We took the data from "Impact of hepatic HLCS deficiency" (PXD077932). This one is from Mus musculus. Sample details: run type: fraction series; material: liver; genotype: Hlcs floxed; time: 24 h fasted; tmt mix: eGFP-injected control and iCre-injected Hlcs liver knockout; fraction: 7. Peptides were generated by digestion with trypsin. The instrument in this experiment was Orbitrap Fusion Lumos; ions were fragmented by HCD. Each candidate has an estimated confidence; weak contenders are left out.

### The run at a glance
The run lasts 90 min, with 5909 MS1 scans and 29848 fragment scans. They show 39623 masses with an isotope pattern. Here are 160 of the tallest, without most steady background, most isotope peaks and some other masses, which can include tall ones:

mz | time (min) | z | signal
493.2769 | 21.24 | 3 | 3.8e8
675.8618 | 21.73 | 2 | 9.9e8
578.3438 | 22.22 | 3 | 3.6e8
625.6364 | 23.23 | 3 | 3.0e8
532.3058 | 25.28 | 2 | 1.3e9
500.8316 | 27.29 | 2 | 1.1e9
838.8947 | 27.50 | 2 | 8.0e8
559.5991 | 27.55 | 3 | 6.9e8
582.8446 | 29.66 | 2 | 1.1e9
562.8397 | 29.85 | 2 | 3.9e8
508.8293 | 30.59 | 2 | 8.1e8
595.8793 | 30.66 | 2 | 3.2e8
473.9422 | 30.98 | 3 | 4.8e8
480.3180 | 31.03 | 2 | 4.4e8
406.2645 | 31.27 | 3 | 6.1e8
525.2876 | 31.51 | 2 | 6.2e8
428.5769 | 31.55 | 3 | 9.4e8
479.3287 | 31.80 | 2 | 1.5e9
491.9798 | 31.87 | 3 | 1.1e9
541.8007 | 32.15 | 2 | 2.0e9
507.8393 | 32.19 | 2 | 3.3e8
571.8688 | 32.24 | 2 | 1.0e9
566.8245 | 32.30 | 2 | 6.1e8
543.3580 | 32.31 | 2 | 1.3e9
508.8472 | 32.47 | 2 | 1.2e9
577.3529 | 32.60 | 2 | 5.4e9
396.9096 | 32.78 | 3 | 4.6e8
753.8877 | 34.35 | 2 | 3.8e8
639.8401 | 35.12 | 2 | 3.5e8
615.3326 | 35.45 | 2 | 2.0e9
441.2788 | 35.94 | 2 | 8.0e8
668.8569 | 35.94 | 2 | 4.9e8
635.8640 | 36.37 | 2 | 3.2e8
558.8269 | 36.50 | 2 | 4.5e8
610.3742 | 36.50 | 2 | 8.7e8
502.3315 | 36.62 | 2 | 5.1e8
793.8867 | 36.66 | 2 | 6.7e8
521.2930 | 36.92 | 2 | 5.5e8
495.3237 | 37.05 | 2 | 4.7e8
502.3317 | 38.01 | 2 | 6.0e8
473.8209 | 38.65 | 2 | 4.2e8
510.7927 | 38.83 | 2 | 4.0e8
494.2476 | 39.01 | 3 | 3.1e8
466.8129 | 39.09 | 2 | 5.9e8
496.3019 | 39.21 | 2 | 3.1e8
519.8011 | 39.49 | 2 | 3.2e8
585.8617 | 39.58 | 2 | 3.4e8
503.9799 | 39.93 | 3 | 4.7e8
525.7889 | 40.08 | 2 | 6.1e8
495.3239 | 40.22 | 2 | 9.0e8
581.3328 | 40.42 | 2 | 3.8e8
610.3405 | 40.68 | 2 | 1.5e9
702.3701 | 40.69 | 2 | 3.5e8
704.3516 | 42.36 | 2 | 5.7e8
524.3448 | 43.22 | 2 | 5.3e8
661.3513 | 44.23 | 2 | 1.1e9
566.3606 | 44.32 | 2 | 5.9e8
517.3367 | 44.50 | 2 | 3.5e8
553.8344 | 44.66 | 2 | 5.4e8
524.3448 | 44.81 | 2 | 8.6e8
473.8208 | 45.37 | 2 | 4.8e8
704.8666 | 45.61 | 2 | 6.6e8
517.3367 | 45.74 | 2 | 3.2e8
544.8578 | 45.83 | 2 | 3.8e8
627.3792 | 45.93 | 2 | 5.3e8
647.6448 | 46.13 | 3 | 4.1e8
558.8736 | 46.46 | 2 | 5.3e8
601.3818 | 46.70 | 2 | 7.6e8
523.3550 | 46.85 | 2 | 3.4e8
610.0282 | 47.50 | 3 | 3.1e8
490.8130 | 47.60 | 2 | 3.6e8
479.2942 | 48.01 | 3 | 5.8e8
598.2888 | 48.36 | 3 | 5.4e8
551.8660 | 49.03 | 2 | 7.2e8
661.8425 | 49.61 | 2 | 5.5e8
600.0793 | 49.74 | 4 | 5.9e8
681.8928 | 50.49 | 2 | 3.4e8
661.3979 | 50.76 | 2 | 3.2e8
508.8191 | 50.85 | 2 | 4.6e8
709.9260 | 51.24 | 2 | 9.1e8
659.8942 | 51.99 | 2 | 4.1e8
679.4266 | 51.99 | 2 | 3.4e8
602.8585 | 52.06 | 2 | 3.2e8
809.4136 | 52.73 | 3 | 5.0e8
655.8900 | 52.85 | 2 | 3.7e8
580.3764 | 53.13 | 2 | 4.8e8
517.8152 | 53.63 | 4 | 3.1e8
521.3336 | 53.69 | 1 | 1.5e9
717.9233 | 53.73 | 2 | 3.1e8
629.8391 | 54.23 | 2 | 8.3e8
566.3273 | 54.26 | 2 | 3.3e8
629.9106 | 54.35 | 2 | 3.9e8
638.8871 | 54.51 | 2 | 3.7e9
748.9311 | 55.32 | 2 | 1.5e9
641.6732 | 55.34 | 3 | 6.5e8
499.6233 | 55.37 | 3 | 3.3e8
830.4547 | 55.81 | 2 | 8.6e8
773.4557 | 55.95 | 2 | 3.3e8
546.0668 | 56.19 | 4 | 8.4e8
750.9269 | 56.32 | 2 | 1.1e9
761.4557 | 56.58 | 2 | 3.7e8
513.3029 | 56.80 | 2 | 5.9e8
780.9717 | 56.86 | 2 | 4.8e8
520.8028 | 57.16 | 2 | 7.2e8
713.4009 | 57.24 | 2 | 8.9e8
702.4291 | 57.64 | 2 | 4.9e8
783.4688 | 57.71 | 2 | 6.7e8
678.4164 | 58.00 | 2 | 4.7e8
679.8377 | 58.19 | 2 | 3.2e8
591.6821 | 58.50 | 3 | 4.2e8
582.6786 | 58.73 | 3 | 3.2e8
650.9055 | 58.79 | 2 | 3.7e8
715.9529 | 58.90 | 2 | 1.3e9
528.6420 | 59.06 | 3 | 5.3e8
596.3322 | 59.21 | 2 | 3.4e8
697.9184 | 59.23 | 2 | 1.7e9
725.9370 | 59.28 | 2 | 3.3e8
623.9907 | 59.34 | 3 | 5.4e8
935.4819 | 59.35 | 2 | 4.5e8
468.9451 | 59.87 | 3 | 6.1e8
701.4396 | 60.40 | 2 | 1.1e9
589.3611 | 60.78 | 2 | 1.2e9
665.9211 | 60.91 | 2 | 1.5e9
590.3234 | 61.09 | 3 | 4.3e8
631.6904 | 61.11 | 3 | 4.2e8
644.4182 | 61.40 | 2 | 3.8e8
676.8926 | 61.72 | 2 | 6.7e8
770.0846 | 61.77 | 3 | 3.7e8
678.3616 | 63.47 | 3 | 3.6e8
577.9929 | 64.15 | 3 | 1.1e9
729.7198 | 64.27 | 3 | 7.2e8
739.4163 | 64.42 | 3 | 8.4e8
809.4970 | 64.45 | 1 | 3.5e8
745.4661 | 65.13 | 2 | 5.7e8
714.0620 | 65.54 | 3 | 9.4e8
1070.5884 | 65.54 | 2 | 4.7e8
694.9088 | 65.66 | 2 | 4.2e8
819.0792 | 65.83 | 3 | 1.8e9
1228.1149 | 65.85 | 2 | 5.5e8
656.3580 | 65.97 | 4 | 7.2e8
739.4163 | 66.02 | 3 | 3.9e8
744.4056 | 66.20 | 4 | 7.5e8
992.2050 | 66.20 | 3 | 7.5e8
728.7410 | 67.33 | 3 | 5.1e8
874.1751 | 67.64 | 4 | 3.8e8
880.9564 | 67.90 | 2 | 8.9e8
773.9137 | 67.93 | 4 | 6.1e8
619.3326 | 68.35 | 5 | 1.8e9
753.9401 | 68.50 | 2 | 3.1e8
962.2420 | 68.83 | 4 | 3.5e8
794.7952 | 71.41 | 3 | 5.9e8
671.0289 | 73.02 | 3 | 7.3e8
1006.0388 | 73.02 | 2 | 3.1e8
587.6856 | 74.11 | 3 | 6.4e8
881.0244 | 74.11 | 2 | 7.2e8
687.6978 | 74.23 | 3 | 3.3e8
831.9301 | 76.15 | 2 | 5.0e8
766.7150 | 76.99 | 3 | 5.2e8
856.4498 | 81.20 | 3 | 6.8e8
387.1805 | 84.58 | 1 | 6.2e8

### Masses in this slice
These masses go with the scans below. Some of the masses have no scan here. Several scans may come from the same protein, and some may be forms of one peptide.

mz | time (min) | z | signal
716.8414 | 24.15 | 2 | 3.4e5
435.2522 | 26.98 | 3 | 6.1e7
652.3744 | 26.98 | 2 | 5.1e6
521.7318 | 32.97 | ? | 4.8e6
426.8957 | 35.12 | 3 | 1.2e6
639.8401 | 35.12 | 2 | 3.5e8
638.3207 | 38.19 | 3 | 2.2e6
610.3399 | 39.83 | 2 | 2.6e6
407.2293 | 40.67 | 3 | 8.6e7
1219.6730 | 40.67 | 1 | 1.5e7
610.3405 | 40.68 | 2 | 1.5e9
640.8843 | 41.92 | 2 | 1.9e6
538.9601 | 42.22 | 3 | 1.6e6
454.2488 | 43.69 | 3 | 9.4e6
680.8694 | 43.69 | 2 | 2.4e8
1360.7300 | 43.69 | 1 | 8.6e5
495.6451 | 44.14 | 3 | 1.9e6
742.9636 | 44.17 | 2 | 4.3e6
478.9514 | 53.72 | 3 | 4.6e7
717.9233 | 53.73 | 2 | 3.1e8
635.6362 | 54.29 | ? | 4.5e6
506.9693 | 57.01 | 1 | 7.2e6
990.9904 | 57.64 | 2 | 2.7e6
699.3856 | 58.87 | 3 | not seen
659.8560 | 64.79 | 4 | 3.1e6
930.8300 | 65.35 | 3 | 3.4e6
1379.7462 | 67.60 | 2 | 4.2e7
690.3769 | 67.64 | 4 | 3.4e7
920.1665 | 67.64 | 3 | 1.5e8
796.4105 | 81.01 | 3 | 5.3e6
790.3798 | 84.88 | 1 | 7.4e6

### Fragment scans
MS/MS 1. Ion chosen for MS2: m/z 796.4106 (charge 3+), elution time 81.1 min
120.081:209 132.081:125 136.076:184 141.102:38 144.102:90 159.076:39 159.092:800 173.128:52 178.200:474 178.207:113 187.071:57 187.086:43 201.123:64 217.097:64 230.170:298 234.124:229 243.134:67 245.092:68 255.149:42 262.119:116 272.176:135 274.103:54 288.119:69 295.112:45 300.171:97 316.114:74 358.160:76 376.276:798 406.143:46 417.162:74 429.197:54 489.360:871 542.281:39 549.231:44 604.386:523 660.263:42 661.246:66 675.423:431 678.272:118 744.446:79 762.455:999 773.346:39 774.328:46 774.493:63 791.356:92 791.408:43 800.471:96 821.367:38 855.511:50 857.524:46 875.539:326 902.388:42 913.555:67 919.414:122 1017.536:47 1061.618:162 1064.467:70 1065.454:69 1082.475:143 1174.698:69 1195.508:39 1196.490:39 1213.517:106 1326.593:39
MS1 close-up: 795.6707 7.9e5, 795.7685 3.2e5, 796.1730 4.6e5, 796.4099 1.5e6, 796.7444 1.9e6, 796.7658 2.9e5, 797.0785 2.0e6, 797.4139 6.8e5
Putative peptide: NFTGEEIQYMLWLSADLK(tmt), 99%
Protein: Ornithine transcarbamylase, mitochondrial (Otc, P11725)
Assigned peaks:
m/z 376.276: y1
m/z 489.360: y2
m/z 604.386: y3
m/z 675.423: y4
m/z 762.455: y5
m/z 875.539: y6
m/z 1061.618: y7
m/z 1174.698: y8
m/z 262.119: b2
m/z 549.231: b5
m/z 678.272: b6
m/z 791.356: b7
m/z 919.414: b8
m/z 1082.475: b9
m/z 1213.517: b10
m/z 1326.593: b11
m/z 744.446: y5-18
m/z 857.524: y6-18
m/z 245.092: b2-17
m/z 660.263: b6-18
m/z 661.246: b6-17
m/z 773.346: b7-18
m/z 774.328: b7-17
m/z 902.388: b8-17
m/z 1064.467: b9-18
m/z 1065.454: b9-17
m/z 1195.508: b10-18
m/z 1196.490: b10-17
m/z 234.124: a2
m/z 159.076: internal-TG
m/z 173.128: internal-LS-28
m/z 187.071: internal-GE
m/z 201.123: internal-LS
m/z 243.134: internal-EI
m/z 272.176: internal-LW-28
m/z 274.103: internal-SAD
m/z 288.119: internal-TGE
m/z 295.112: internal-YM
m/z 300.171: internal-LW
m/z 316.114: internal-GEE
m/z 417.162: internal-TGEE
m/z 429.197: internal-GEEI
m/z 120.081: F immonium
m/z 136.076: Y immonium
m/z 159.092: W immonium
m/z 230.170: tag ion

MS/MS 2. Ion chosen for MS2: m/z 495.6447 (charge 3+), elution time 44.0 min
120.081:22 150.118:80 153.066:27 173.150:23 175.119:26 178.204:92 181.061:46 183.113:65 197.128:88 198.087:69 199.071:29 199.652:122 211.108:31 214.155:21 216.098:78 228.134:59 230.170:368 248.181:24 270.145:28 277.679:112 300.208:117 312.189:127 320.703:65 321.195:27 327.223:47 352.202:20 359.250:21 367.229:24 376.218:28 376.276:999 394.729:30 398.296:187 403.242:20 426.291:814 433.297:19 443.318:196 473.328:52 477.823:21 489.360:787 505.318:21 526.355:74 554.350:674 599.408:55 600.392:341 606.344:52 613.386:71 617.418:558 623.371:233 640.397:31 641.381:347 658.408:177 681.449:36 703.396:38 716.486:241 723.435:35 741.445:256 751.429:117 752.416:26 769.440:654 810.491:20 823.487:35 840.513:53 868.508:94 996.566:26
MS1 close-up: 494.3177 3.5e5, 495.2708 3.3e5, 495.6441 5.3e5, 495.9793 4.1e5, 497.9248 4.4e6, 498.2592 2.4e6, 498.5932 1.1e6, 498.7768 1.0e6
Putative peptide: (tmt)-PVQSQVQLK(tmt), 99%
Protein: Ornithine transcarbamylase, mitochondrial (Otc, P11725)
Assigned peaks:
m/z 376.276: y1
m/z 489.360: y2
m/z 617.418: y3
m/z 716.486: y4
m/z 327.223: b1
m/z 426.291: b2
m/z 554.350: b3
m/z 641.381: b4
m/z 769.440: b5
m/z 868.508: b6
m/z 996.566: b7
m/z 359.250: y1-17
m/z 599.408: y3-18
m/z 600.392: y3-17
m/z 623.371: b4-18
m/z 751.429: b5-18
m/z 752.416: b5-17
m/z 398.296: a2
m/z 526.355: a3
m/z 613.386: a4
m/z 741.445: a5
m/z 840.513: a6
m/z 198.087: internal-QS-18
m/z 216.098: internal-QS
m/z 228.134: internal-VQ
m/z 230.170: tag ion

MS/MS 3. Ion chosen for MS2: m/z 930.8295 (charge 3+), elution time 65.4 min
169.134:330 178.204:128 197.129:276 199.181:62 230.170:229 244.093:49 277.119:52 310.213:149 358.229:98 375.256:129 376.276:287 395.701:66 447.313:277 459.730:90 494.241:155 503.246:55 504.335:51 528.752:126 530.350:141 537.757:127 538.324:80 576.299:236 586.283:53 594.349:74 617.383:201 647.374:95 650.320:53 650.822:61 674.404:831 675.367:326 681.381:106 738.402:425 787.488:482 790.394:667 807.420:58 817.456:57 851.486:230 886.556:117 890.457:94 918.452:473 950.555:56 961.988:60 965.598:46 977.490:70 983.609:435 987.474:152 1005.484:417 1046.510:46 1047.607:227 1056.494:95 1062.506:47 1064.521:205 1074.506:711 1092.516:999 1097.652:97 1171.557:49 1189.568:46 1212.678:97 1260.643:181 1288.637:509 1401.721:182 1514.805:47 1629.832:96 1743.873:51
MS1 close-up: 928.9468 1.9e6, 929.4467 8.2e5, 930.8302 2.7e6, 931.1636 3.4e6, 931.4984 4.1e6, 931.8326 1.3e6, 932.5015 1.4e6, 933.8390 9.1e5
Putative peptide: (tmt)-QW(diox)VDQSSPVLLDNPVLGSM(ox)AK(tmt), 90%
Protein: Estradiol 17 beta-dehydrogenase 5 (Akr1c6, P70694)
Assigned peaks:
m/z 376.276: y1
m/z 447.313: y2
m/z 594.349: y3
m/z 681.381: y4
m/z 738.402: y5
m/z 851.486: y6
m/z 950.555: y7
m/z 1047.607: y8
m/z 358.229: b1
m/z 576.299: b2
m/z 675.367: b3
m/z 790.394: b4
m/z 918.452: b5
m/z 1005.484: b6
m/z 1092.516: b7
m/z 1189.568: b8
m/z 1288.637: b9
m/z 1401.721: b10
m/z 1514.805: b11
m/z 1629.832: b12
m/z 1743.873: b13
m/z 530.350: y3-64
m/z 617.383: y4-64
m/z 674.404: y5-64
m/z 787.488: y6-64
m/z 886.556: y7-64
m/z 983.609: y8-64
m/z 1097.652: y9-64
m/z 1212.678: y10-64
m/z 987.474: b6-18
m/z 1074.506: b7-18
m/z 1171.557: b8-18
m/z 647.374: a3
m/z 890.457: a5
m/z 977.490: a6
m/z 1064.521: a7
m/z 1260.643: a9
m/z 169.134: internal-PV-28
m/z 197.129: internal-PV
m/z 244.093: internal-DQ
m/z 310.213: internal-PVL
m/z 538.324: internal-PVLLD
m/z 230.170: tag ion

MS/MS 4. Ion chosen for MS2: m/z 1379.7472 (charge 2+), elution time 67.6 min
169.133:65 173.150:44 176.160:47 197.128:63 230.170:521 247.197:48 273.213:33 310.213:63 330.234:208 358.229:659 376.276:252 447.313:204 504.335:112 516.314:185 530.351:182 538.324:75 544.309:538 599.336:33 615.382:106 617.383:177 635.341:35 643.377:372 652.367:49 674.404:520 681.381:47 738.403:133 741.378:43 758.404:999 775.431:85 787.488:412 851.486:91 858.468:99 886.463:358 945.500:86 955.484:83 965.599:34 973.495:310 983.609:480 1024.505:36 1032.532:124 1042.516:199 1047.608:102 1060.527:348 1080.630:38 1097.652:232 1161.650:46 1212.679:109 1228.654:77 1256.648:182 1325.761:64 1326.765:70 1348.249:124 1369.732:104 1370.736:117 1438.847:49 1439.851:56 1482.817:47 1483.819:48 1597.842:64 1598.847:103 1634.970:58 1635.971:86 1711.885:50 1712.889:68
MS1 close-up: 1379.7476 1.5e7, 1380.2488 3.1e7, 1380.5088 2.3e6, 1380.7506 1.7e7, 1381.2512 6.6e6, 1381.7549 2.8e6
Against scan 3, this peptide measures about 31.99 Da lighter. Recurring here: that scan's b1, y1, y2, y4, y5, y6 and y8. Moved by the same mass: that scan's b2 to 544.309, b3 to 643.377, b4 to 758.404, b5 to 886.463, b6 to 973.495.
Putative peptide: (tmt)-QWVDQSSPVLLDNPVLGSM(ox)AK(tmt), 99%
Protein: Estradiol 17 beta-dehydrogenase 5 (Akr1c6, P70694)
Assigned peaks:
m/z 376.276: y1
m/z 447.313: y2
m/z 681.381: y4
m/z 738.403: y5
m/z 851.486: y6
m/z 1047.608: y8
m/z 1161.650: y9
m/z 358.229: b1
m/z 544.309: b2
m/z 643.377: b3
m/z 758.404: b4
m/z 886.463: b5
m/z 973.495: b6
m/z 1060.527: b7
m/z 1256.648: b9
m/z 1369.732: b10
m/z 1482.817: b11
m/z 1597.842: b12
m/z 1711.885: b13
m/z 530.351: y3-64
m/z 617.383: y4-64
m/z 674.404: y5-64
m/z 787.488: y6-64
m/z 983.609: y8-64
m/z 1097.652: y9-64
m/z 1212.679: y10-64
m/z 1325.761: y11-64
m/z 1438.847: y12-64
m/z 1634.970: y14-64
m/z 741.378: b4-17
m/z 955.484: b6-18
m/z 1042.516: b7-18
m/z 330.234: a1
m/z 516.314: a2
m/z 615.382: a3
m/z 858.468: a5
m/z 945.500: a6
m/z 1032.532: a7
m/z 1228.654: a9
m/z 1370.736: p-18(2+)
m/z 169.133: internal-PV-28
m/z 197.128: internal-PV
m/z 310.213: internal-PVL
m/z 538.324: internal-PVLLD
m/z 652.367: internal-PVLLDN
m/z 230.170: tag ion
m/z 1326.765: y11-64 iso1
m/z 1439.851: y12-64 iso1
m/z 1483.819: b11 iso1
m/z 1598.847: b12 iso1
m/z 1635.971: y14-64 iso1
m/z 1712.889: b13 iso1

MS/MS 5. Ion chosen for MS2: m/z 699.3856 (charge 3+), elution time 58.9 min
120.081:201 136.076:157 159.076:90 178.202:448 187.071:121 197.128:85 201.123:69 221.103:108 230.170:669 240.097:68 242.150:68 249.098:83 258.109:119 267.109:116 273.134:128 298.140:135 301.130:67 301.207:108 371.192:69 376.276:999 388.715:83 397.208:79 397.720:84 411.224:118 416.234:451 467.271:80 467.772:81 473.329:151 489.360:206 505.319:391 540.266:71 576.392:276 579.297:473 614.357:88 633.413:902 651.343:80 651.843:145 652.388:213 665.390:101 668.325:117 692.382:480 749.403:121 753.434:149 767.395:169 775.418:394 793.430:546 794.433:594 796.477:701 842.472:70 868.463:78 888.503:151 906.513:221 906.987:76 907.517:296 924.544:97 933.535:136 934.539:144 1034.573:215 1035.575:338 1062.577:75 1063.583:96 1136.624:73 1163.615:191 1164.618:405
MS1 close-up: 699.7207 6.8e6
Putative peptide: (tmt)-ADYLTLQEHYGSLK(tmt), 99%
Protein: Ornithine transcarbamylase, mitochondrial (Otc, P11725)
Assigned peaks:
m/z 376.276: y1
m/z 489.360: y2
m/z 576.392: y3
m/z 633.413: y4
m/z 796.477: y5
m/z 933.535: y6
m/z 467.271: y6(2+)
m/z 1062.577: y7
m/z 301.207: b1
m/z 416.234: b2
m/z 579.297: b3
m/z 692.382: b4
m/z 793.430: b5
m/z 906.513: b6
m/z 1034.573: b7
m/z 1163.615: b8
m/z 775.418: b5-18
m/z 888.503: b6-18
m/z 201.123: internal-SL
m/z 240.097: internal-QE-18
m/z 242.150: internal-LQ
m/z 249.098: internal-EH-18
m/z 258.109: internal-QE
m/z 267.109: internal-EH
m/z 273.134: internal-HY-28
m/z 301.130: internal-HY
m/z 371.192: internal-LQE
m/z 136.076: Y immonium
m/z 230.170: tag ion
m/z 467.772: y6(2+) iso1
m/z 934.539: y6 iso1
m/z 1063.583: y7 iso1

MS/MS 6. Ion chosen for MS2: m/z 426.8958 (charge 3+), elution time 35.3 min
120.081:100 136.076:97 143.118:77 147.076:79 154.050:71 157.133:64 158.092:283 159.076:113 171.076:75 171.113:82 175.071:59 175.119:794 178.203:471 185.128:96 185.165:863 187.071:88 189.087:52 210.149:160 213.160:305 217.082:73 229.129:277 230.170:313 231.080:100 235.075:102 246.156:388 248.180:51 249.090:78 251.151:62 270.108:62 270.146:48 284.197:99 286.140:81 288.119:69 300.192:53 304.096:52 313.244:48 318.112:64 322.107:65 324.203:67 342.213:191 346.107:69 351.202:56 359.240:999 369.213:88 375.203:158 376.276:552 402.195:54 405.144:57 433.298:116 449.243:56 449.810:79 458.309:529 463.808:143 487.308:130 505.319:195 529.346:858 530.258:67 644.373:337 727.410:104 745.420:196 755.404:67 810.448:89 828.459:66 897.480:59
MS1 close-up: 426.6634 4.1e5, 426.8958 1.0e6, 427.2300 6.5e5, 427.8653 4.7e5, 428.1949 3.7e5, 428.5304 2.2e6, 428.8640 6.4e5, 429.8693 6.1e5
Putative peptide: VLSSM(ox)TDAVLAR, 99%
Protein: Ornithine transcarbamylase, mitochondrial (Otc, P11725)
Assigned peaks:
m/z 175.119: y1
m/z 246.156: y2
m/z 359.240: y3
m/z 458.309: y4
m/z 529.346: y5
m/z 644.373: y6
m/z 745.420: y7
m/z 213.160: b2
m/z 300.192: b3
m/z 158.092: y1-17
m/z 229.129: y2-17
m/z 342.213: y3-17
m/z 727.410: y7-18
m/z 828.459: y8-64
m/z 369.213: b4-18
m/z 185.165: a2
m/z 143.118: internal-AV-28
m/z 147.076: internal-SS-28
m/z 157.133: internal-LA-28
m/z 159.076: internal-DA-28
m/z 171.113: internal-AV
m/z 175.071: internal-SS
m/z 185.128: internal-LA
m/z 187.071: internal-DA
m/z 189.087: internal-TD-28
m/z 217.082: internal-TD
m/z 231.080: internal-M(ox)T-18
m/z 235.075: internal-SM(ox)
m/z 249.090: internal-M(ox)T
m/z 270.108: internal-TDA-18
m/z 284.197: internal-AVL
m/z 286.140: internal-DAV
m/z 288.119: internal-TDA
m/z 304.096: internal-SSM(ox)-18
m/z 322.107: internal-SSM(ox)

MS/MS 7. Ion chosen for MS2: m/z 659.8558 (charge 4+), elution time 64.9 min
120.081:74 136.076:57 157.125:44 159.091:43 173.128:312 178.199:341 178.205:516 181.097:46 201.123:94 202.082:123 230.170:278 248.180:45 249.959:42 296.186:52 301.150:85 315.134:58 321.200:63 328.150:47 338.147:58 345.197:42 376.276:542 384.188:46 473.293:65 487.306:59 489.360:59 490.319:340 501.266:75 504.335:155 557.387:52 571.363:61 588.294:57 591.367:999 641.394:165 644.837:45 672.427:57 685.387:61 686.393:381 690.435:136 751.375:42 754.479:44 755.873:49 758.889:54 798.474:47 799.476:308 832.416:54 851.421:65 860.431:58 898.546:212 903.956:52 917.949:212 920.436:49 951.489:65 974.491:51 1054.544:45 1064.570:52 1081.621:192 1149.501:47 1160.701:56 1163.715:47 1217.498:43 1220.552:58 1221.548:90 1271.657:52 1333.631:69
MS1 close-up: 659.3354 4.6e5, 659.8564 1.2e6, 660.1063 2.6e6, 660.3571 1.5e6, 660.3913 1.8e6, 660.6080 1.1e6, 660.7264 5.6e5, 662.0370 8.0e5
Putative peptide: SLSNVIAHEISHSWTGNLVTNK(tmt), 99%
Protein: Leukotriene A-4 hydrolase (Lta4h, P24527)
Assigned peaks:
m/z 376.276: y1
m/z 490.319: y2
m/z 591.367: y3
m/z 296.186: y3(2+)
m/z 690.435: y4
m/z 201.123: b2
m/z 501.266: b5
m/z 685.387: b7
m/z 951.489: b9
m/z 1064.570: b10
m/z 644.837: b12(2+)
m/z 860.431: b16(2+)
m/z 473.293: y2-17
m/z 672.427: y4-18
m/z 384.188: b4-18
m/z 851.421: b16-18(2+)
m/z 173.128: a2
m/z 202.082: internal-SN
m/z 301.150: internal-SNV
m/z 338.147: internal-AHE
m/z 159.091: W immonium
m/z 230.170: tag ion

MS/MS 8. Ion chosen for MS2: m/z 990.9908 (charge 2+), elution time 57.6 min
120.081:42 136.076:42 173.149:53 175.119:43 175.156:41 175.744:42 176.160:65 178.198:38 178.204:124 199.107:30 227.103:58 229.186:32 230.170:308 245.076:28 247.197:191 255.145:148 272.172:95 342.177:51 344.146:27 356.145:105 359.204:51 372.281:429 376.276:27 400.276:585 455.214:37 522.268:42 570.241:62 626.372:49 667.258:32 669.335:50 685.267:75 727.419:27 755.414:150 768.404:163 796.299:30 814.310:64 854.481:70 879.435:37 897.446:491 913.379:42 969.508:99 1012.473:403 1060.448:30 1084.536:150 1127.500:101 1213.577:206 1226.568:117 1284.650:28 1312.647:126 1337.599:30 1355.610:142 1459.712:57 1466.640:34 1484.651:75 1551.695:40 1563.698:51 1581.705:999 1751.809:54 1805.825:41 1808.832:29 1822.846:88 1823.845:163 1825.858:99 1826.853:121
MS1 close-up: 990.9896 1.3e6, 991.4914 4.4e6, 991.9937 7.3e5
Putative peptide: (tmt)-K(ac)PEEVDDEVFYSPR, 90%
Protein: Ornithine transcarbamylase, mitochondrial (Otc, P11725)
Assigned peaks:
m/z 175.119: y1
m/z 272.172: y2
m/z 359.204: y3
m/z 522.268: y4
m/z 669.335: y5
m/z 768.404: y6
m/z 897.446: y7
m/z 1012.473: y8
m/z 1127.500: y9
m/z 1226.568: y10
m/z 1355.610: y11
m/z 1484.651: y12
m/z 1581.705: y13
m/z 400.276: b1
m/z 626.372: b3
m/z 755.414: b4
m/z 854.481: b5
m/z 969.508: b6
m/z 1084.536: b7
m/z 1213.577: b8
m/z 1312.647: b9
m/z 1459.712: b10
m/z 255.145: y2-17
m/z 342.177: y3-17
m/z 879.435: y7-18
m/z 1337.599: y11-18
m/z 1466.640: y12-18
m/z 1563.698: y13-18
m/z 372.281: a1
m/z 727.419: a4
m/z 1284.650: a9
m/z 199.107: internal-PE-28
m/z 227.103: internal-PE
m/z 245.076: internal-DE
m/z 344.146: internal-EVD
m/z 356.145: internal-PEE
m/z 455.214: internal-PEEV
m/z 570.241: internal-PEEVD
m/z 685.267: internal-PEEVDD
m/z 120.081: F immonium
m/z 136.076: Y immonium
m/z 230.170: tag ion

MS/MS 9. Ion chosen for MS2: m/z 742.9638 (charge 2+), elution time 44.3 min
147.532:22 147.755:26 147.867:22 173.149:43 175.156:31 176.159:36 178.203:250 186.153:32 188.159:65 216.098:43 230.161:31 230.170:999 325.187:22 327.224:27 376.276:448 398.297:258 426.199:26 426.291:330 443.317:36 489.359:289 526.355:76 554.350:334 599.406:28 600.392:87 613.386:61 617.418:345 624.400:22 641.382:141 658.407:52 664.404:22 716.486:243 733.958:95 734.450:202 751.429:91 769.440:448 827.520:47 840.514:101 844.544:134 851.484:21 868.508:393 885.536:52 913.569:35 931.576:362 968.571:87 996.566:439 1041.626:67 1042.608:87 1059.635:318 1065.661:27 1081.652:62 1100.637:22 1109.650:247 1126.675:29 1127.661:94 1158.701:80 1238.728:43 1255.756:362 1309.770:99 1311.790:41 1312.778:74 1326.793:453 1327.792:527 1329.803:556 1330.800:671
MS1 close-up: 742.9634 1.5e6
The same neutral mass as scan 2, at another charge and at about the same time. The peaks in common include that scan's b4, b5, b6, b7, y1, y2, y3 and y4.
Putative peptide: (tmt)-PVQSQVQLK(tmt), 99%
Protein: Ornithine transcarbamylase, mitochondrial (Otc, P11725)
Assigned peaks:
m/z 376.276: y1
m/z 489.359: y2
m/z 617.418: y3
m/z 716.486: y4
m/z 844.544: y5
m/z 931.576: y6
m/z 1059.635: y7
m/z 1158.701: y8
m/z 327.224: b1
m/z 426.291: b2
m/z 554.350: b3
m/z 641.382: b4
m/z 769.440: b5
m/z 868.508: b6
m/z 996.566: b7
m/z 1109.650: b8
m/z 599.406: y3-18
m/z 600.392: y3-17
m/z 827.520: y5-17
m/z 913.569: y6-18
m/z 1041.626: y7-18
m/z 1042.608: y7-17
m/z 751.429: b5-18
m/z 851.484: b6-17
m/z 398.297: a2
m/z 526.355: a3
m/z 613.386: a4
m/z 840.514: a6
m/z 968.571: a7
m/z 1081.652: a8
m/z 733.958: p-18(2+)
m/z 734.450: p-17(2+)
m/z 216.098: internal-QS
m/z 230.170: tag ion

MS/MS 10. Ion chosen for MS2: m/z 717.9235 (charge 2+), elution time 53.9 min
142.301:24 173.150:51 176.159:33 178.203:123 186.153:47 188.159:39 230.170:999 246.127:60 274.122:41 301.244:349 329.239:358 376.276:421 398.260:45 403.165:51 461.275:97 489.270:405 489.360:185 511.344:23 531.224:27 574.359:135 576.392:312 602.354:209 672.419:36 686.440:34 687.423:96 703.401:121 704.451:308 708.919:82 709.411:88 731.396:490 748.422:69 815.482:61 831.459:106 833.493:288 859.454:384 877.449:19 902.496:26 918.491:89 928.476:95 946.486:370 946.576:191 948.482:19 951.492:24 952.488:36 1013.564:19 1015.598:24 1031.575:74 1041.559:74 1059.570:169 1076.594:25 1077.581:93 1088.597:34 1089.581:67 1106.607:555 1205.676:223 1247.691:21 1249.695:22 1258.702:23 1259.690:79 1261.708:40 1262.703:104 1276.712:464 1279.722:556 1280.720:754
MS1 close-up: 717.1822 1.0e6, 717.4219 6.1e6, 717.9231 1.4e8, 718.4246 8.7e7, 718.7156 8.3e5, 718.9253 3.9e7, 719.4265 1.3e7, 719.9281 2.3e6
Putative peptide: (tmt)-VC(cam)LEQSLK(tmt), 99%
Protein: Estradiol 17 beta-dehydrogenase 5 (Akr1c6, P70694)
Assigned peaks:
m/z 376.276: y1
m/z 489.360: y2
m/z 576.392: y3
m/z 704.451: y4
m/z 833.493: y5
m/z 946.576: y6
m/z 1106.607: y7
m/z 329.239: b1
m/z 489.270: b2
m/z 602.354: b3
m/z 731.396: b4
m/z 859.454: b5
m/z 946.486: b6
m/z 1059.570: b7
m/z 686.440: y4-18
m/z 687.423: y4-17
m/z 815.482: y5-18
m/z 1088.597: y7-18
m/z 1089.581: y7-17
m/z 928.476: b6-18
m/z 1041.559: b7-18
m/z 301.244: a1
m/z 461.275: a2
m/z 574.359: a3
m/z 703.401: a4
m/z 831.459: a5
m/z 918.491: a6
m/z 1031.575: a7
m/z 708.919: p-18(2+)
m/z 709.411: p-17(2+)
m/z 246.127: internal-C(cam)L-28
m/z 274.122: internal-C(cam)L
m/z 403.165: internal-C(cam)LE
m/z 531.224: internal-C(cam)LEQ
m/z 230.170: tag ion

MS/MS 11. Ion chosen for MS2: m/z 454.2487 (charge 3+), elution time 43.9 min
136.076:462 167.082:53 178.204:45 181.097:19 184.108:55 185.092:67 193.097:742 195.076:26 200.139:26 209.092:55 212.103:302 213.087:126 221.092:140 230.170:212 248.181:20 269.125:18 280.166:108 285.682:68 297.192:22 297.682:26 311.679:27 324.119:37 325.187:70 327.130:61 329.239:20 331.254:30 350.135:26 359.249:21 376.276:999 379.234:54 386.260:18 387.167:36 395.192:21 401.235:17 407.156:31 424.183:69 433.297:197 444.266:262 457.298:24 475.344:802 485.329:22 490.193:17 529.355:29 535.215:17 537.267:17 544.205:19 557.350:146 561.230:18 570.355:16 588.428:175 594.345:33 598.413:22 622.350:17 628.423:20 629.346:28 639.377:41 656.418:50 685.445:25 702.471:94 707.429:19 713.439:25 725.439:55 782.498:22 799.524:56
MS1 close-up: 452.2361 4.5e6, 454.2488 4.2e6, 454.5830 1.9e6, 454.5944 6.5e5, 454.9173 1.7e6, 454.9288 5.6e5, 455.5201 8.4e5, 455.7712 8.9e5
Putative peptide: GYEPDPNIVK(tmt), 99%
Protein: Ornithine transcarbamylase, mitochondrial (Otc, P11725)
Assigned peaks:
m/z 376.276: y1
m/z 475.344: y2
m/z 588.428: y3
m/z 702.471: y4
m/z 799.524: y5
m/z 221.092: b2
m/z 350.135: b3
m/z 359.249: y1-17
m/z 685.445: y4-17
m/z 782.498: y5-17
m/z 544.205: b5-18
m/z 193.097: a2
m/z 184.108: internal-PN-28
m/z 185.092: internal-PD-28
m/z 212.103: internal-PN
m/z 213.087: internal-PD
m/z 325.187: internal-PNI
m/z 327.130: internal-DPN
m/z 424.183: internal-PDPN
m/z 537.267: internal-PDPNI
m/z 136.076: Y immonium
m/z 230.170: tag ion

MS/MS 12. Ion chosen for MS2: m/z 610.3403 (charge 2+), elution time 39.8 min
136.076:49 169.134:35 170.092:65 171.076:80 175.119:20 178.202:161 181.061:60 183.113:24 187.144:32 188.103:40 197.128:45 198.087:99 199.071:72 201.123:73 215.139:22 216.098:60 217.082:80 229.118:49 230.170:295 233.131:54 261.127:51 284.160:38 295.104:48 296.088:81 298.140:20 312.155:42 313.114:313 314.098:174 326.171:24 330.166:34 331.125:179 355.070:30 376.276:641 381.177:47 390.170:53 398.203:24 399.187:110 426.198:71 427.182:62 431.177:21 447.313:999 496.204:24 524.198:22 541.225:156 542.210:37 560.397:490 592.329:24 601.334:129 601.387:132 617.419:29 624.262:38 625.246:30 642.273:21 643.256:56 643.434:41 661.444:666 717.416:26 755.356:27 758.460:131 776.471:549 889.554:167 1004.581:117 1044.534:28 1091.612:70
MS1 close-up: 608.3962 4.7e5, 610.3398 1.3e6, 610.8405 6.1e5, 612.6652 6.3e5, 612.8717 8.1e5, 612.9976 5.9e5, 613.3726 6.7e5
Putative peptide: QSDLDTLAK(tmt), 99%
Protein: Ornithine transcarbamylase, mitochondrial (Otc, P11725)
Assigned peaks:
m/z 376.276: y1
m/z 447.313: y2
m/z 560.397: y3
m/z 661.444: y4
m/z 776.471: y5
m/z 889.554: y6
m/z 1004.581: y7
m/z 1091.612: y8
m/z 216.098: b2
m/z 331.125: b3
m/z 643.434: y4-18
m/z 758.460: y5-18
m/z 198.087: b2-18
m/z 199.071: b2-17
m/z 313.114: b3-18
m/z 314.098: b3-17
m/z 426.198: b4-18
m/z 427.182: b4-17
m/z 541.225: b5-18
m/z 542.210: b5-17
m/z 642.273: b6-18
m/z 643.256: b6-17
m/z 755.356: b7-18
m/z 188.103: a2
m/z 601.334: p-18(2+)
m/z 187.144: internal-TL-28
m/z 197.128: internal-TL-18
m/z 201.123: internal-DL-28
m/z 215.139: internal-TL
m/z 217.082: internal-DT
m/z 229.118: internal-DL
m/z 312.155: internal-LDT-18
m/z 330.166: internal-LDT
m/z 431.177: internal-SDLD
m/z 230.170: tag ion

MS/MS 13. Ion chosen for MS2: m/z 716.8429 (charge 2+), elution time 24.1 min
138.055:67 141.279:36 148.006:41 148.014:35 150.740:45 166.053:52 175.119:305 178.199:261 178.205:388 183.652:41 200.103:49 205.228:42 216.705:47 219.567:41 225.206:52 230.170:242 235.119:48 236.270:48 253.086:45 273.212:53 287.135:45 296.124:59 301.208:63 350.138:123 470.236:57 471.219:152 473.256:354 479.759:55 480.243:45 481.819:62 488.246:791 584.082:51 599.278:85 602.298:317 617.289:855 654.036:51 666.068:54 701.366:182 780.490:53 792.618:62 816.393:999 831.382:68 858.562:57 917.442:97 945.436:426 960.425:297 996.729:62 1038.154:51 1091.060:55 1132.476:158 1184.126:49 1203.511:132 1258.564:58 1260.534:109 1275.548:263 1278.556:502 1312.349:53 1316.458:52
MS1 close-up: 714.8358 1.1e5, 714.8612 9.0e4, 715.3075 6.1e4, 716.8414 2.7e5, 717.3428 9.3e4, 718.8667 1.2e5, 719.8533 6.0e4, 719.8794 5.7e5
Putative peptide: (tmt)-AGDEVDEPSER, 99%
Protein: Zinc finger protein 512 (Znf512, Q69Z99)
Assigned peaks:
m/z 175.119: y1
m/z 488.246: y4
m/z 617.289: y5
m/z 831.382: y7
m/z 960.425: y8
m/z 1132.476: y10
m/z 301.208: b1
m/z 473.256: b3
m/z 602.298: b4
m/z 701.366: b5
m/z 816.393: b6
m/z 945.436: b7
m/z 1258.564: b10
m/z 287.135: y2-17
m/z 470.236: y4-18
m/z 471.219: y4-17
m/z 599.278: y5-18
m/z 273.212: a1
m/z 917.442: a7
m/z 230.170: tag ion

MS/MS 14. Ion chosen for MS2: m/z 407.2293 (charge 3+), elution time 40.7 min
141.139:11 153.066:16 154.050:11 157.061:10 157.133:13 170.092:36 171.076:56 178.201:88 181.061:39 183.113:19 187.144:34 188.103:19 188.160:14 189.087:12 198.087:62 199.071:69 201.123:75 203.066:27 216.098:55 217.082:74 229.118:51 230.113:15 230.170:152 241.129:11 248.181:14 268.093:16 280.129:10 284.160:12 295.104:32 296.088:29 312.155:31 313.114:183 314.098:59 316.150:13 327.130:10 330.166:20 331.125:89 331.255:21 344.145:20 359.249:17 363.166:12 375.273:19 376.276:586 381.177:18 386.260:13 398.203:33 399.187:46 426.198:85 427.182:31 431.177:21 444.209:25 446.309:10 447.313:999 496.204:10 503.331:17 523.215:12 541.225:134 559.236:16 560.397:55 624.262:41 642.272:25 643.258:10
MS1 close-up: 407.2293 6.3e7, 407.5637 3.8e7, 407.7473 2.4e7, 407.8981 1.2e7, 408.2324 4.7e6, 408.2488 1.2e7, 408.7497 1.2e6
Same neutral mass as scan 12, in a different charge state. The peaks in common include that scan's b2, b3, y1, y2 and y3.
Putative peptide: QSDLDTLAK(tmt), 99%
Protein: Ornithine transcarbamylase, mitochondrial (Otc, P11725)
Assigned peaks:
m/z 376.276: y1
m/z 447.313: y2
m/z 560.397: y3
m/z 216.098: b2
m/z 331.125: b3
m/z 444.209: b4
m/z 559.236: b5
m/z 359.249: y1-17
m/z 198.087: b2-18
m/z 199.071: b2-17
m/z 313.114: b3-18
m/z 314.098: b3-17
m/z 426.198: b4-18
m/z 427.182: b4-17
m/z 541.225: b5-18
m/z 642.272: b6-18
m/z 643.258: b6-17
m/z 188.103: a2
m/z 189.087: internal-DT-28
m/z 201.123: internal-DL-28
m/z 203.066: internal-SD
m/z 217.082: internal-DT
m/z 229.118: internal-DL
m/z 312.155: internal-LDT-18
m/z 316.150: internal-SDL
m/z 330.166: internal-LDT
m/z 344.145: internal-DLD
m/z 431.177: internal-SDLD
m/z 230.170: tag ion

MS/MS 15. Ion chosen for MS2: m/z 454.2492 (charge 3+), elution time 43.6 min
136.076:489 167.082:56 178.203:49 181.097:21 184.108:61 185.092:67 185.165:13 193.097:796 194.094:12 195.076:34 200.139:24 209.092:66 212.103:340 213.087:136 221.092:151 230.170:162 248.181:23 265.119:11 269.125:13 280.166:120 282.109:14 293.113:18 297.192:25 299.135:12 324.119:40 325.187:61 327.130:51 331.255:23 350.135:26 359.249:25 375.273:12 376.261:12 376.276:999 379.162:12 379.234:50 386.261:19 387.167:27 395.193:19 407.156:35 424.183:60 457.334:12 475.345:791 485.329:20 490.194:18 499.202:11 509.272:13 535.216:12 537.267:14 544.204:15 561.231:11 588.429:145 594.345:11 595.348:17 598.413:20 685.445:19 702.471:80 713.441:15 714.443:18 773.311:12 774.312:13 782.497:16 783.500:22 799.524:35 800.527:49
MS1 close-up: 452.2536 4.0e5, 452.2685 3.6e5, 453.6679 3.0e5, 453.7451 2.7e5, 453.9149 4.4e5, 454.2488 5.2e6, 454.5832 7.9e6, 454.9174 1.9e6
Same precursor as scan 11 and at about the same time. Shared peaks include that scan's b2, b3, y1, y2, y3, y4 and y5.
Putative peptide: GYEPDPNIVK(tmt), 99%
Protein: Ornithine transcarbamylase, mitochondrial (Otc, P11725)
Assigned peaks:
m/z 376.276: y1
m/z 475.345: y2
m/z 588.429: y3
m/z 702.471: y4
m/z 799.524: y5
m/z 221.092: b2
m/z 350.135: b3
m/z 773.311: b7
m/z 359.249: y1-17
m/z 457.334: y2-18
m/z 685.445: y4-17
m/z 782.497: y5-17
m/z 544.204: b5-18
m/z 193.097: a2
m/z 184.108: internal-PN-28
m/z 185.092: internal-PD-28
m/z 212.103: internal-PN
m/z 213.087: internal-PD
m/z 265.119: internal-YE-28
m/z 293.113: internal-YE
m/z 325.187: internal-PNI
m/z 327.130: internal-DPN
m/z 424.183: internal-PDPN
m/z 537.267: internal-PDPNI
m/z 136.076: Y immonium
m/z 230.170: tag ion

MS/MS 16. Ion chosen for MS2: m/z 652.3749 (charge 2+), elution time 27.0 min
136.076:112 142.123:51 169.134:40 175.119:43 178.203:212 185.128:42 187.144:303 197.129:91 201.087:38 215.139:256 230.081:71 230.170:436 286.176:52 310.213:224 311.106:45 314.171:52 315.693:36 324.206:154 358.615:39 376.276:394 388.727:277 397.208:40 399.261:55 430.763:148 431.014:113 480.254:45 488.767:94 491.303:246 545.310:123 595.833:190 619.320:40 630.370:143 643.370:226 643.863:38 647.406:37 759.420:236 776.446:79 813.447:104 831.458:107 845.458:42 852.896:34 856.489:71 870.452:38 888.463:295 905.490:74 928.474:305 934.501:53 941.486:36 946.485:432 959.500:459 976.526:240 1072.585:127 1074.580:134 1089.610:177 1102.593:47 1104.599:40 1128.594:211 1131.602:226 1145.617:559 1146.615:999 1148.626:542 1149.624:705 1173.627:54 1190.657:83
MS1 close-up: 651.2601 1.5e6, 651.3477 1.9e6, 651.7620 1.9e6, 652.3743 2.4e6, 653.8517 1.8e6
Putative peptide: LTIAEERDK(tmt), 99%
Protein: Small ribosomal subunit protein eS4 (Rps4x, P62702)
Assigned peaks:
m/z 376.276: y1
m/z 491.303: y2
m/z 647.406: y3
m/z 776.446: y4
m/z 388.727: y4(2+)
m/z 905.490: y5
m/z 976.526: y6
m/z 488.767: y6(2+)
m/z 1089.610: y7
m/z 545.310: y7(2+)
m/z 1190.657: y8
m/z 595.833: y8(2+)
m/z 215.139: b2
m/z 399.261: b4
m/z 813.447: b7
m/z 928.474: b8
m/z 759.420: y4-17
m/z 888.463: y5-17
m/z 959.500: y6-17
m/z 480.254: y6-17(2+)
m/z 1072.585: y7-17
m/z 1173.627: y8-17
m/z 197.129: b2-18
m/z 310.213: b3-18
m/z 187.144: a2
m/z 643.370: p-18(2+)
m/z 643.863: p-17(2+)
m/z 185.128: internal-IA
m/z 201.087: internal-AE
m/z 286.176: internal-TIA
m/z 314.171: internal-IAE
m/z 230.170: tag ion

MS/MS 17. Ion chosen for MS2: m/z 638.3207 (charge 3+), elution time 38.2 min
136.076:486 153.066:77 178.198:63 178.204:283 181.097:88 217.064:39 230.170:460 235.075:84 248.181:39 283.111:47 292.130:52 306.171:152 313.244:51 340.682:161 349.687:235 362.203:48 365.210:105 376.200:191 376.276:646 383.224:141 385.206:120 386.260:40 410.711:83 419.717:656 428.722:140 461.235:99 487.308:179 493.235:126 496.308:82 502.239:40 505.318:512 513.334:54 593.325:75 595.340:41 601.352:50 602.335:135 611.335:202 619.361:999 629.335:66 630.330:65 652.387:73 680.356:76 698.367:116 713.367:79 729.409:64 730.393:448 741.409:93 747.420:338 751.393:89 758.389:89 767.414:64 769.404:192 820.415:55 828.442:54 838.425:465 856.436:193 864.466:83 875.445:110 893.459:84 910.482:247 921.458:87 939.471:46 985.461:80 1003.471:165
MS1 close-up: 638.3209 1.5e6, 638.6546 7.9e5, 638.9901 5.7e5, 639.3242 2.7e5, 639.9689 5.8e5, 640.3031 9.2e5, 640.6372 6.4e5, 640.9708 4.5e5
Putative peptide: (tmt)-H(ox)IDSASM(ox)YQNEK(tmt), 90%
Protein: Estradiol 17 beta-dehydrogenase 5 (Akr1c6, P70694)
Assigned peaks:
m/z 376.276: y1
m/z 505.318: y2
m/z 619.361: y3
m/z 747.420: y4
m/z 910.482: y5
m/z 383.224: b1
m/z 496.308: b2
m/z 611.335: b3
m/z 306.171: b3(2+)
m/z 698.367: b4
m/z 349.687: b4(2+)
m/z 769.404: b5
m/z 385.206: b5(2+)
m/z 856.436: b6
m/z 428.722: b6(2+)
m/z 1003.471: b7
m/z 502.239: b7(2+)
m/z 487.308: y2-18
m/z 601.352: y3-18
m/z 602.335: y3-17
m/z 729.409: y4-18
m/z 730.393: y4-17
m/z 365.210: y4-18(2+)
m/z 893.459: y5-17
m/z 593.325: b3-18
m/z 680.356: b4-18
m/z 340.682: b4-18(2+)
m/z 751.393: b5-18
m/z 376.200: b5-18(2+)
m/z 838.425: b6-18
m/z 419.717: b6-18(2+)
m/z 939.471: b7-64
m/z 985.461: b7-18
m/z 493.235: b7-18(2+)
m/z 741.409: a5
m/z 828.442: a6
m/z 217.064: internal-SM(ox)-18
m/z 235.075: internal-SM(ox)
m/z 292.130: internal-YQ
m/z 136.076: Y immonium
m/z 230.170: tag ion

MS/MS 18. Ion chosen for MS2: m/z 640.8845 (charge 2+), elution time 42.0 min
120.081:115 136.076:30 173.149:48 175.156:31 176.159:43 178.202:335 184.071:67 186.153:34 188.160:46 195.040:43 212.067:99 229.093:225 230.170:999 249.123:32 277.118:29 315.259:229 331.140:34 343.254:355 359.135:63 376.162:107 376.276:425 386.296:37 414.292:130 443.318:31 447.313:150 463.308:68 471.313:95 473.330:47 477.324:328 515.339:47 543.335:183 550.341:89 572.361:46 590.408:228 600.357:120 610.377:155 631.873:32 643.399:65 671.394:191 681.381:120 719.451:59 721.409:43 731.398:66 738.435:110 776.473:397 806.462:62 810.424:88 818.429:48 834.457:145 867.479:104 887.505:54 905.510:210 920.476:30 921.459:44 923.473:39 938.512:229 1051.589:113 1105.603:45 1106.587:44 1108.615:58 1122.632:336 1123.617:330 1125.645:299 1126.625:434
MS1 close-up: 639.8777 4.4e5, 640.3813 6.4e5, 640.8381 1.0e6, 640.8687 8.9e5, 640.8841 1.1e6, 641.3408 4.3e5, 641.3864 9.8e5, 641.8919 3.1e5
Putative peptide: (tmt)-LAEQYAK(tmt), 99%
Protein: Ornithine transcarbamylase, mitochondrial (Otc, P11725)
Assigned peaks:
m/z 376.276: y1
m/z 447.313: y2
m/z 610.377: y3
m/z 738.435: y4
m/z 867.479: y5
m/z 938.512: y6
m/z 343.254: b1
m/z 414.292: b2
m/z 543.335: b3
m/z 671.394: b4
m/z 834.457: b5
m/z 721.409: y4-17
m/z 315.259: a1
m/z 386.296: a2
m/z 515.339: a3
m/z 643.399: a4
m/z 806.462: a5
m/z 136.076: Y immonium
m/z 230.170: tag ion
Probable second peptide in the scan: (tmt)-LQEMSSK(tmt) (2+, m/z 640.87): y2 463.308, b2 471.313, y3 550.341, b3 600.357, y4 681.381, b4 731.398, y5 810.424, b5 818.429

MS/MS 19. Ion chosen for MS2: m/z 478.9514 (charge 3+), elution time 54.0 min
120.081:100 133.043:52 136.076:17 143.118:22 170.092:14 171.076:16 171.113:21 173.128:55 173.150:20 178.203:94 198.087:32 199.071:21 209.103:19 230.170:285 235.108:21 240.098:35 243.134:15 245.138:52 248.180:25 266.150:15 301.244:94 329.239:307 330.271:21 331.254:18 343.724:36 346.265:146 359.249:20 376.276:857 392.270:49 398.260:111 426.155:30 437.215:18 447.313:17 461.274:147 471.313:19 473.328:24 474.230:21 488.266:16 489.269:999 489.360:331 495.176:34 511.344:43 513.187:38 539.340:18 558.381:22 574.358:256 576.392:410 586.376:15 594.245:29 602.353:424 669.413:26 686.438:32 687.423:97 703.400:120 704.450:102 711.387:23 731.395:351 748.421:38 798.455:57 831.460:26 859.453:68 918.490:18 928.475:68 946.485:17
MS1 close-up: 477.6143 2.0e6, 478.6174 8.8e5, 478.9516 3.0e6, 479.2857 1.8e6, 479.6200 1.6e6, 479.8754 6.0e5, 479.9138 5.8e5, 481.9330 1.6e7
The same neutral mass as scan 10, at another charge and at about the same time. The peaks in common include that scan's b3, b4, b5, b6, y1, y2, y3 and y4.
Putative peptide: (tmt)-VC(cam)LEQSLK(tmt), 99%
Protein: Estradiol 17 beta-dehydrogenase 5 (Akr1c6, P70694)
Assigned peaks:
m/z 376.276: y1
m/z 489.360: y2
m/z 576.392: y3
m/z 704.450: y4
m/z 329.239: b1
m/z 489.269: b2
m/z 602.353: b3
m/z 731.395: b4
m/z 859.453: b5
m/z 946.485: b6
m/z 359.249: y1-17
m/z 558.381: y3-18
m/z 686.438: y4-18
m/z 687.423: y4-17
m/z 343.724: y4-18(2+)
m/z 928.475: b6-18
m/z 301.244: a1
m/z 461.274: a2
m/z 574.358: a3
m/z 703.400: a4
m/z 831.460: a5
m/z 918.490: a6
m/z 243.134: internal-LE
m/z 133.043: C(cam) immonium
m/z 230.170: tag ion

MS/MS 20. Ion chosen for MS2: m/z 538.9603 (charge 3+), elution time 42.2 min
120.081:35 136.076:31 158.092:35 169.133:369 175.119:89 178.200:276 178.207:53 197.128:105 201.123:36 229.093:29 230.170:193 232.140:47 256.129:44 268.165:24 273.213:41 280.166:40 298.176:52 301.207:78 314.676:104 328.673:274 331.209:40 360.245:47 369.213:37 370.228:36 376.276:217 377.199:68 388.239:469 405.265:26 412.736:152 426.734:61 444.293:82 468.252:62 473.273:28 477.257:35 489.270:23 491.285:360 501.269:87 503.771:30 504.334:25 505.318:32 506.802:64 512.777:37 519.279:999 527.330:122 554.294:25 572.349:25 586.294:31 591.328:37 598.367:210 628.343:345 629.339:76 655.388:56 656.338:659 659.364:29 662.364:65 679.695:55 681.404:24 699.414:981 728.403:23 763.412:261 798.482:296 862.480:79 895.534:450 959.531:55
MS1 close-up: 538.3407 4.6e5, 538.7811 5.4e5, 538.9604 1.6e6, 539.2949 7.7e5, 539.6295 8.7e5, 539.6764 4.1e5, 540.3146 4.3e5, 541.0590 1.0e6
Putative peptide: (tmt)-ASMHPVTAM(ox)LVGR, 99%
Protein: Leukotriene A-4 hydrolase (Lta4h, P24527)
Assigned peaks:
m/z 175.119: y1
m/z 232.140: y2
m/z 331.209: y3
m/z 444.293: y4
m/z 591.328: y5
m/z 662.364: y6
m/z 763.412: y7
m/z 862.480: y8
m/z 959.531: y9
m/z 301.207: b1
m/z 388.239: b2
m/z 519.279: b3
m/z 656.338: b4
m/z 328.673: b4(2+)
m/z 377.199: b5(2+)
m/z 426.734: b6(2+)
m/z 477.257: b7(2+)
m/z 512.777: b8(2+)
m/z 586.294: b9(2+)
m/z 158.092: y1-17
m/z 527.330: y5-64
m/z 598.367: y6-64
m/z 699.414: y7-64
m/z 798.482: y8-64
m/z 895.534: y9-64
m/z 370.228: b2-18
m/z 501.269: b3-18
m/z 468.252: b7-18(2+)
m/z 503.771: b8-18(2+)
m/z 273.213: a1
m/z 360.245: a2
m/z 491.285: a3
m/z 628.343: a4
m/z 169.133: internal-PV-28
m/z 197.128: internal-PV
m/z 201.123: internal-VT
m/z 280.166: internal-PVT-18
m/z 298.176: internal-PVT
m/z 369.213: internal-PVTA
m/z 230.170: tag ion

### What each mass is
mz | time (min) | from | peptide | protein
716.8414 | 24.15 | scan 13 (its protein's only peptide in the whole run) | (tmt)-AGDEVDEPSER | Znf512 (rests on one peptide)
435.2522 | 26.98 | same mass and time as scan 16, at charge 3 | LTIAEERDK(tmt) | Rps4x
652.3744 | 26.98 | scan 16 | LTIAEERDK(tmt) | Rps4x
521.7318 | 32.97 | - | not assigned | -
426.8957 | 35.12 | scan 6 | VLSSM(ox)TDAVLAR | Otc
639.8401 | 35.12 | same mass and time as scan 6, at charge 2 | VLSSM(ox)TDAVLAR | Otc
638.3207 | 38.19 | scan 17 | (tmt)-H(ox)IDSASM(ox)YQNEK(tmt) | Akr1c6
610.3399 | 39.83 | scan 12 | QSDLDTLAK(tmt) | Otc
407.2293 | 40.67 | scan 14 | QSDLDTLAK(tmt) | Otc
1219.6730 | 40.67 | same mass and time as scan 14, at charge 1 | QSDLDTLAK(tmt) | Otc
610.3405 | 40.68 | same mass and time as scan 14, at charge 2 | QSDLDTLAK(tmt) | Otc
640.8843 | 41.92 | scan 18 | (tmt)-LAEQYAK(tmt) | Otc
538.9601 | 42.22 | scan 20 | (tmt)-ASMHPVTAM(ox)LVGR | Lta4h
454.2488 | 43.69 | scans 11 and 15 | GYEPDPNIVK(tmt) | Otc
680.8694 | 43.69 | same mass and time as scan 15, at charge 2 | GYEPDPNIVK(tmt) | Otc
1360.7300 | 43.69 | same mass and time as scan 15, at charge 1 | GYEPDPNIVK(tmt) | Otc
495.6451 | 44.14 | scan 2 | (tmt)-PVQSQVQLK(tmt) | Otc
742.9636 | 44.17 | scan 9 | (tmt)-PVQSQVQLK(tmt) | Otc
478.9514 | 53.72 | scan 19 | (tmt)-VC(cam)LEQSLK(tmt) | Akr1c6
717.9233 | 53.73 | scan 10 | (tmt)-VC(cam)LEQSLK(tmt) | Akr1c6
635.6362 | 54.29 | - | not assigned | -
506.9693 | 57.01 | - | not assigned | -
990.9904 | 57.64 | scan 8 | (tmt)-K(ac)PEEVDDEVFYSPR | Otc
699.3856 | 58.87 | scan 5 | (tmt)-ADYLTLQEHYGSLK(tmt) | Otc
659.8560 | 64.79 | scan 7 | SLSNVIAHEISHSWTGNLVTNK(tmt) | Lta4h
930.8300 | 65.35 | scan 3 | (tmt)-QW(diox)VDQSSPVLLDNPVLGSM(ox)AK(tmt) | Akr1c6
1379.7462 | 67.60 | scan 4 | (tmt)-QWVDQSSPVLLDNPVLGSM(ox)AK(tmt) | Akr1c6
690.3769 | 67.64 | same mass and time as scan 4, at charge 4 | (tmt)-QWVDQSSPVLLDNPVLGSM(ox)AK(tmt) | Akr1c6
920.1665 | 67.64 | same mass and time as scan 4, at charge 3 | (tmt)-QWVDQSSPVLLDNPVLGSM(ox)AK(tmt) | Akr1c6
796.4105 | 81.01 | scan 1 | NFTGEEIQYMLWLSADLK(tmt) | Otc
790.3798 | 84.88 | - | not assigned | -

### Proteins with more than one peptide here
- Scans 1, 2, 5, 6, 8, 9, 11, 12, 14, 15 and 18: 8 peptides of Ornithine transcarbamylase, mitochondrial (Otc, P11725). These scans cover residues 30-38, 47-64, 130-141, 145-153, 174-187, 222-238 and 307-320 of its 354 residues.
- Scans 3, 4, 10, 17 and 19: 3 peptides of Estradiol 17 beta-dehydrogenase 5 (Akr1c6, P70694). These scans cover residues 48-59, 97-104 and 226-246 of its 323 residues.
- Scans 7 and 20: 2 peptides of Leukotriene A-4 hydrolase (Lta4h, P24527). These scans cover residues 289-310 and 594-606 of its 611 residues.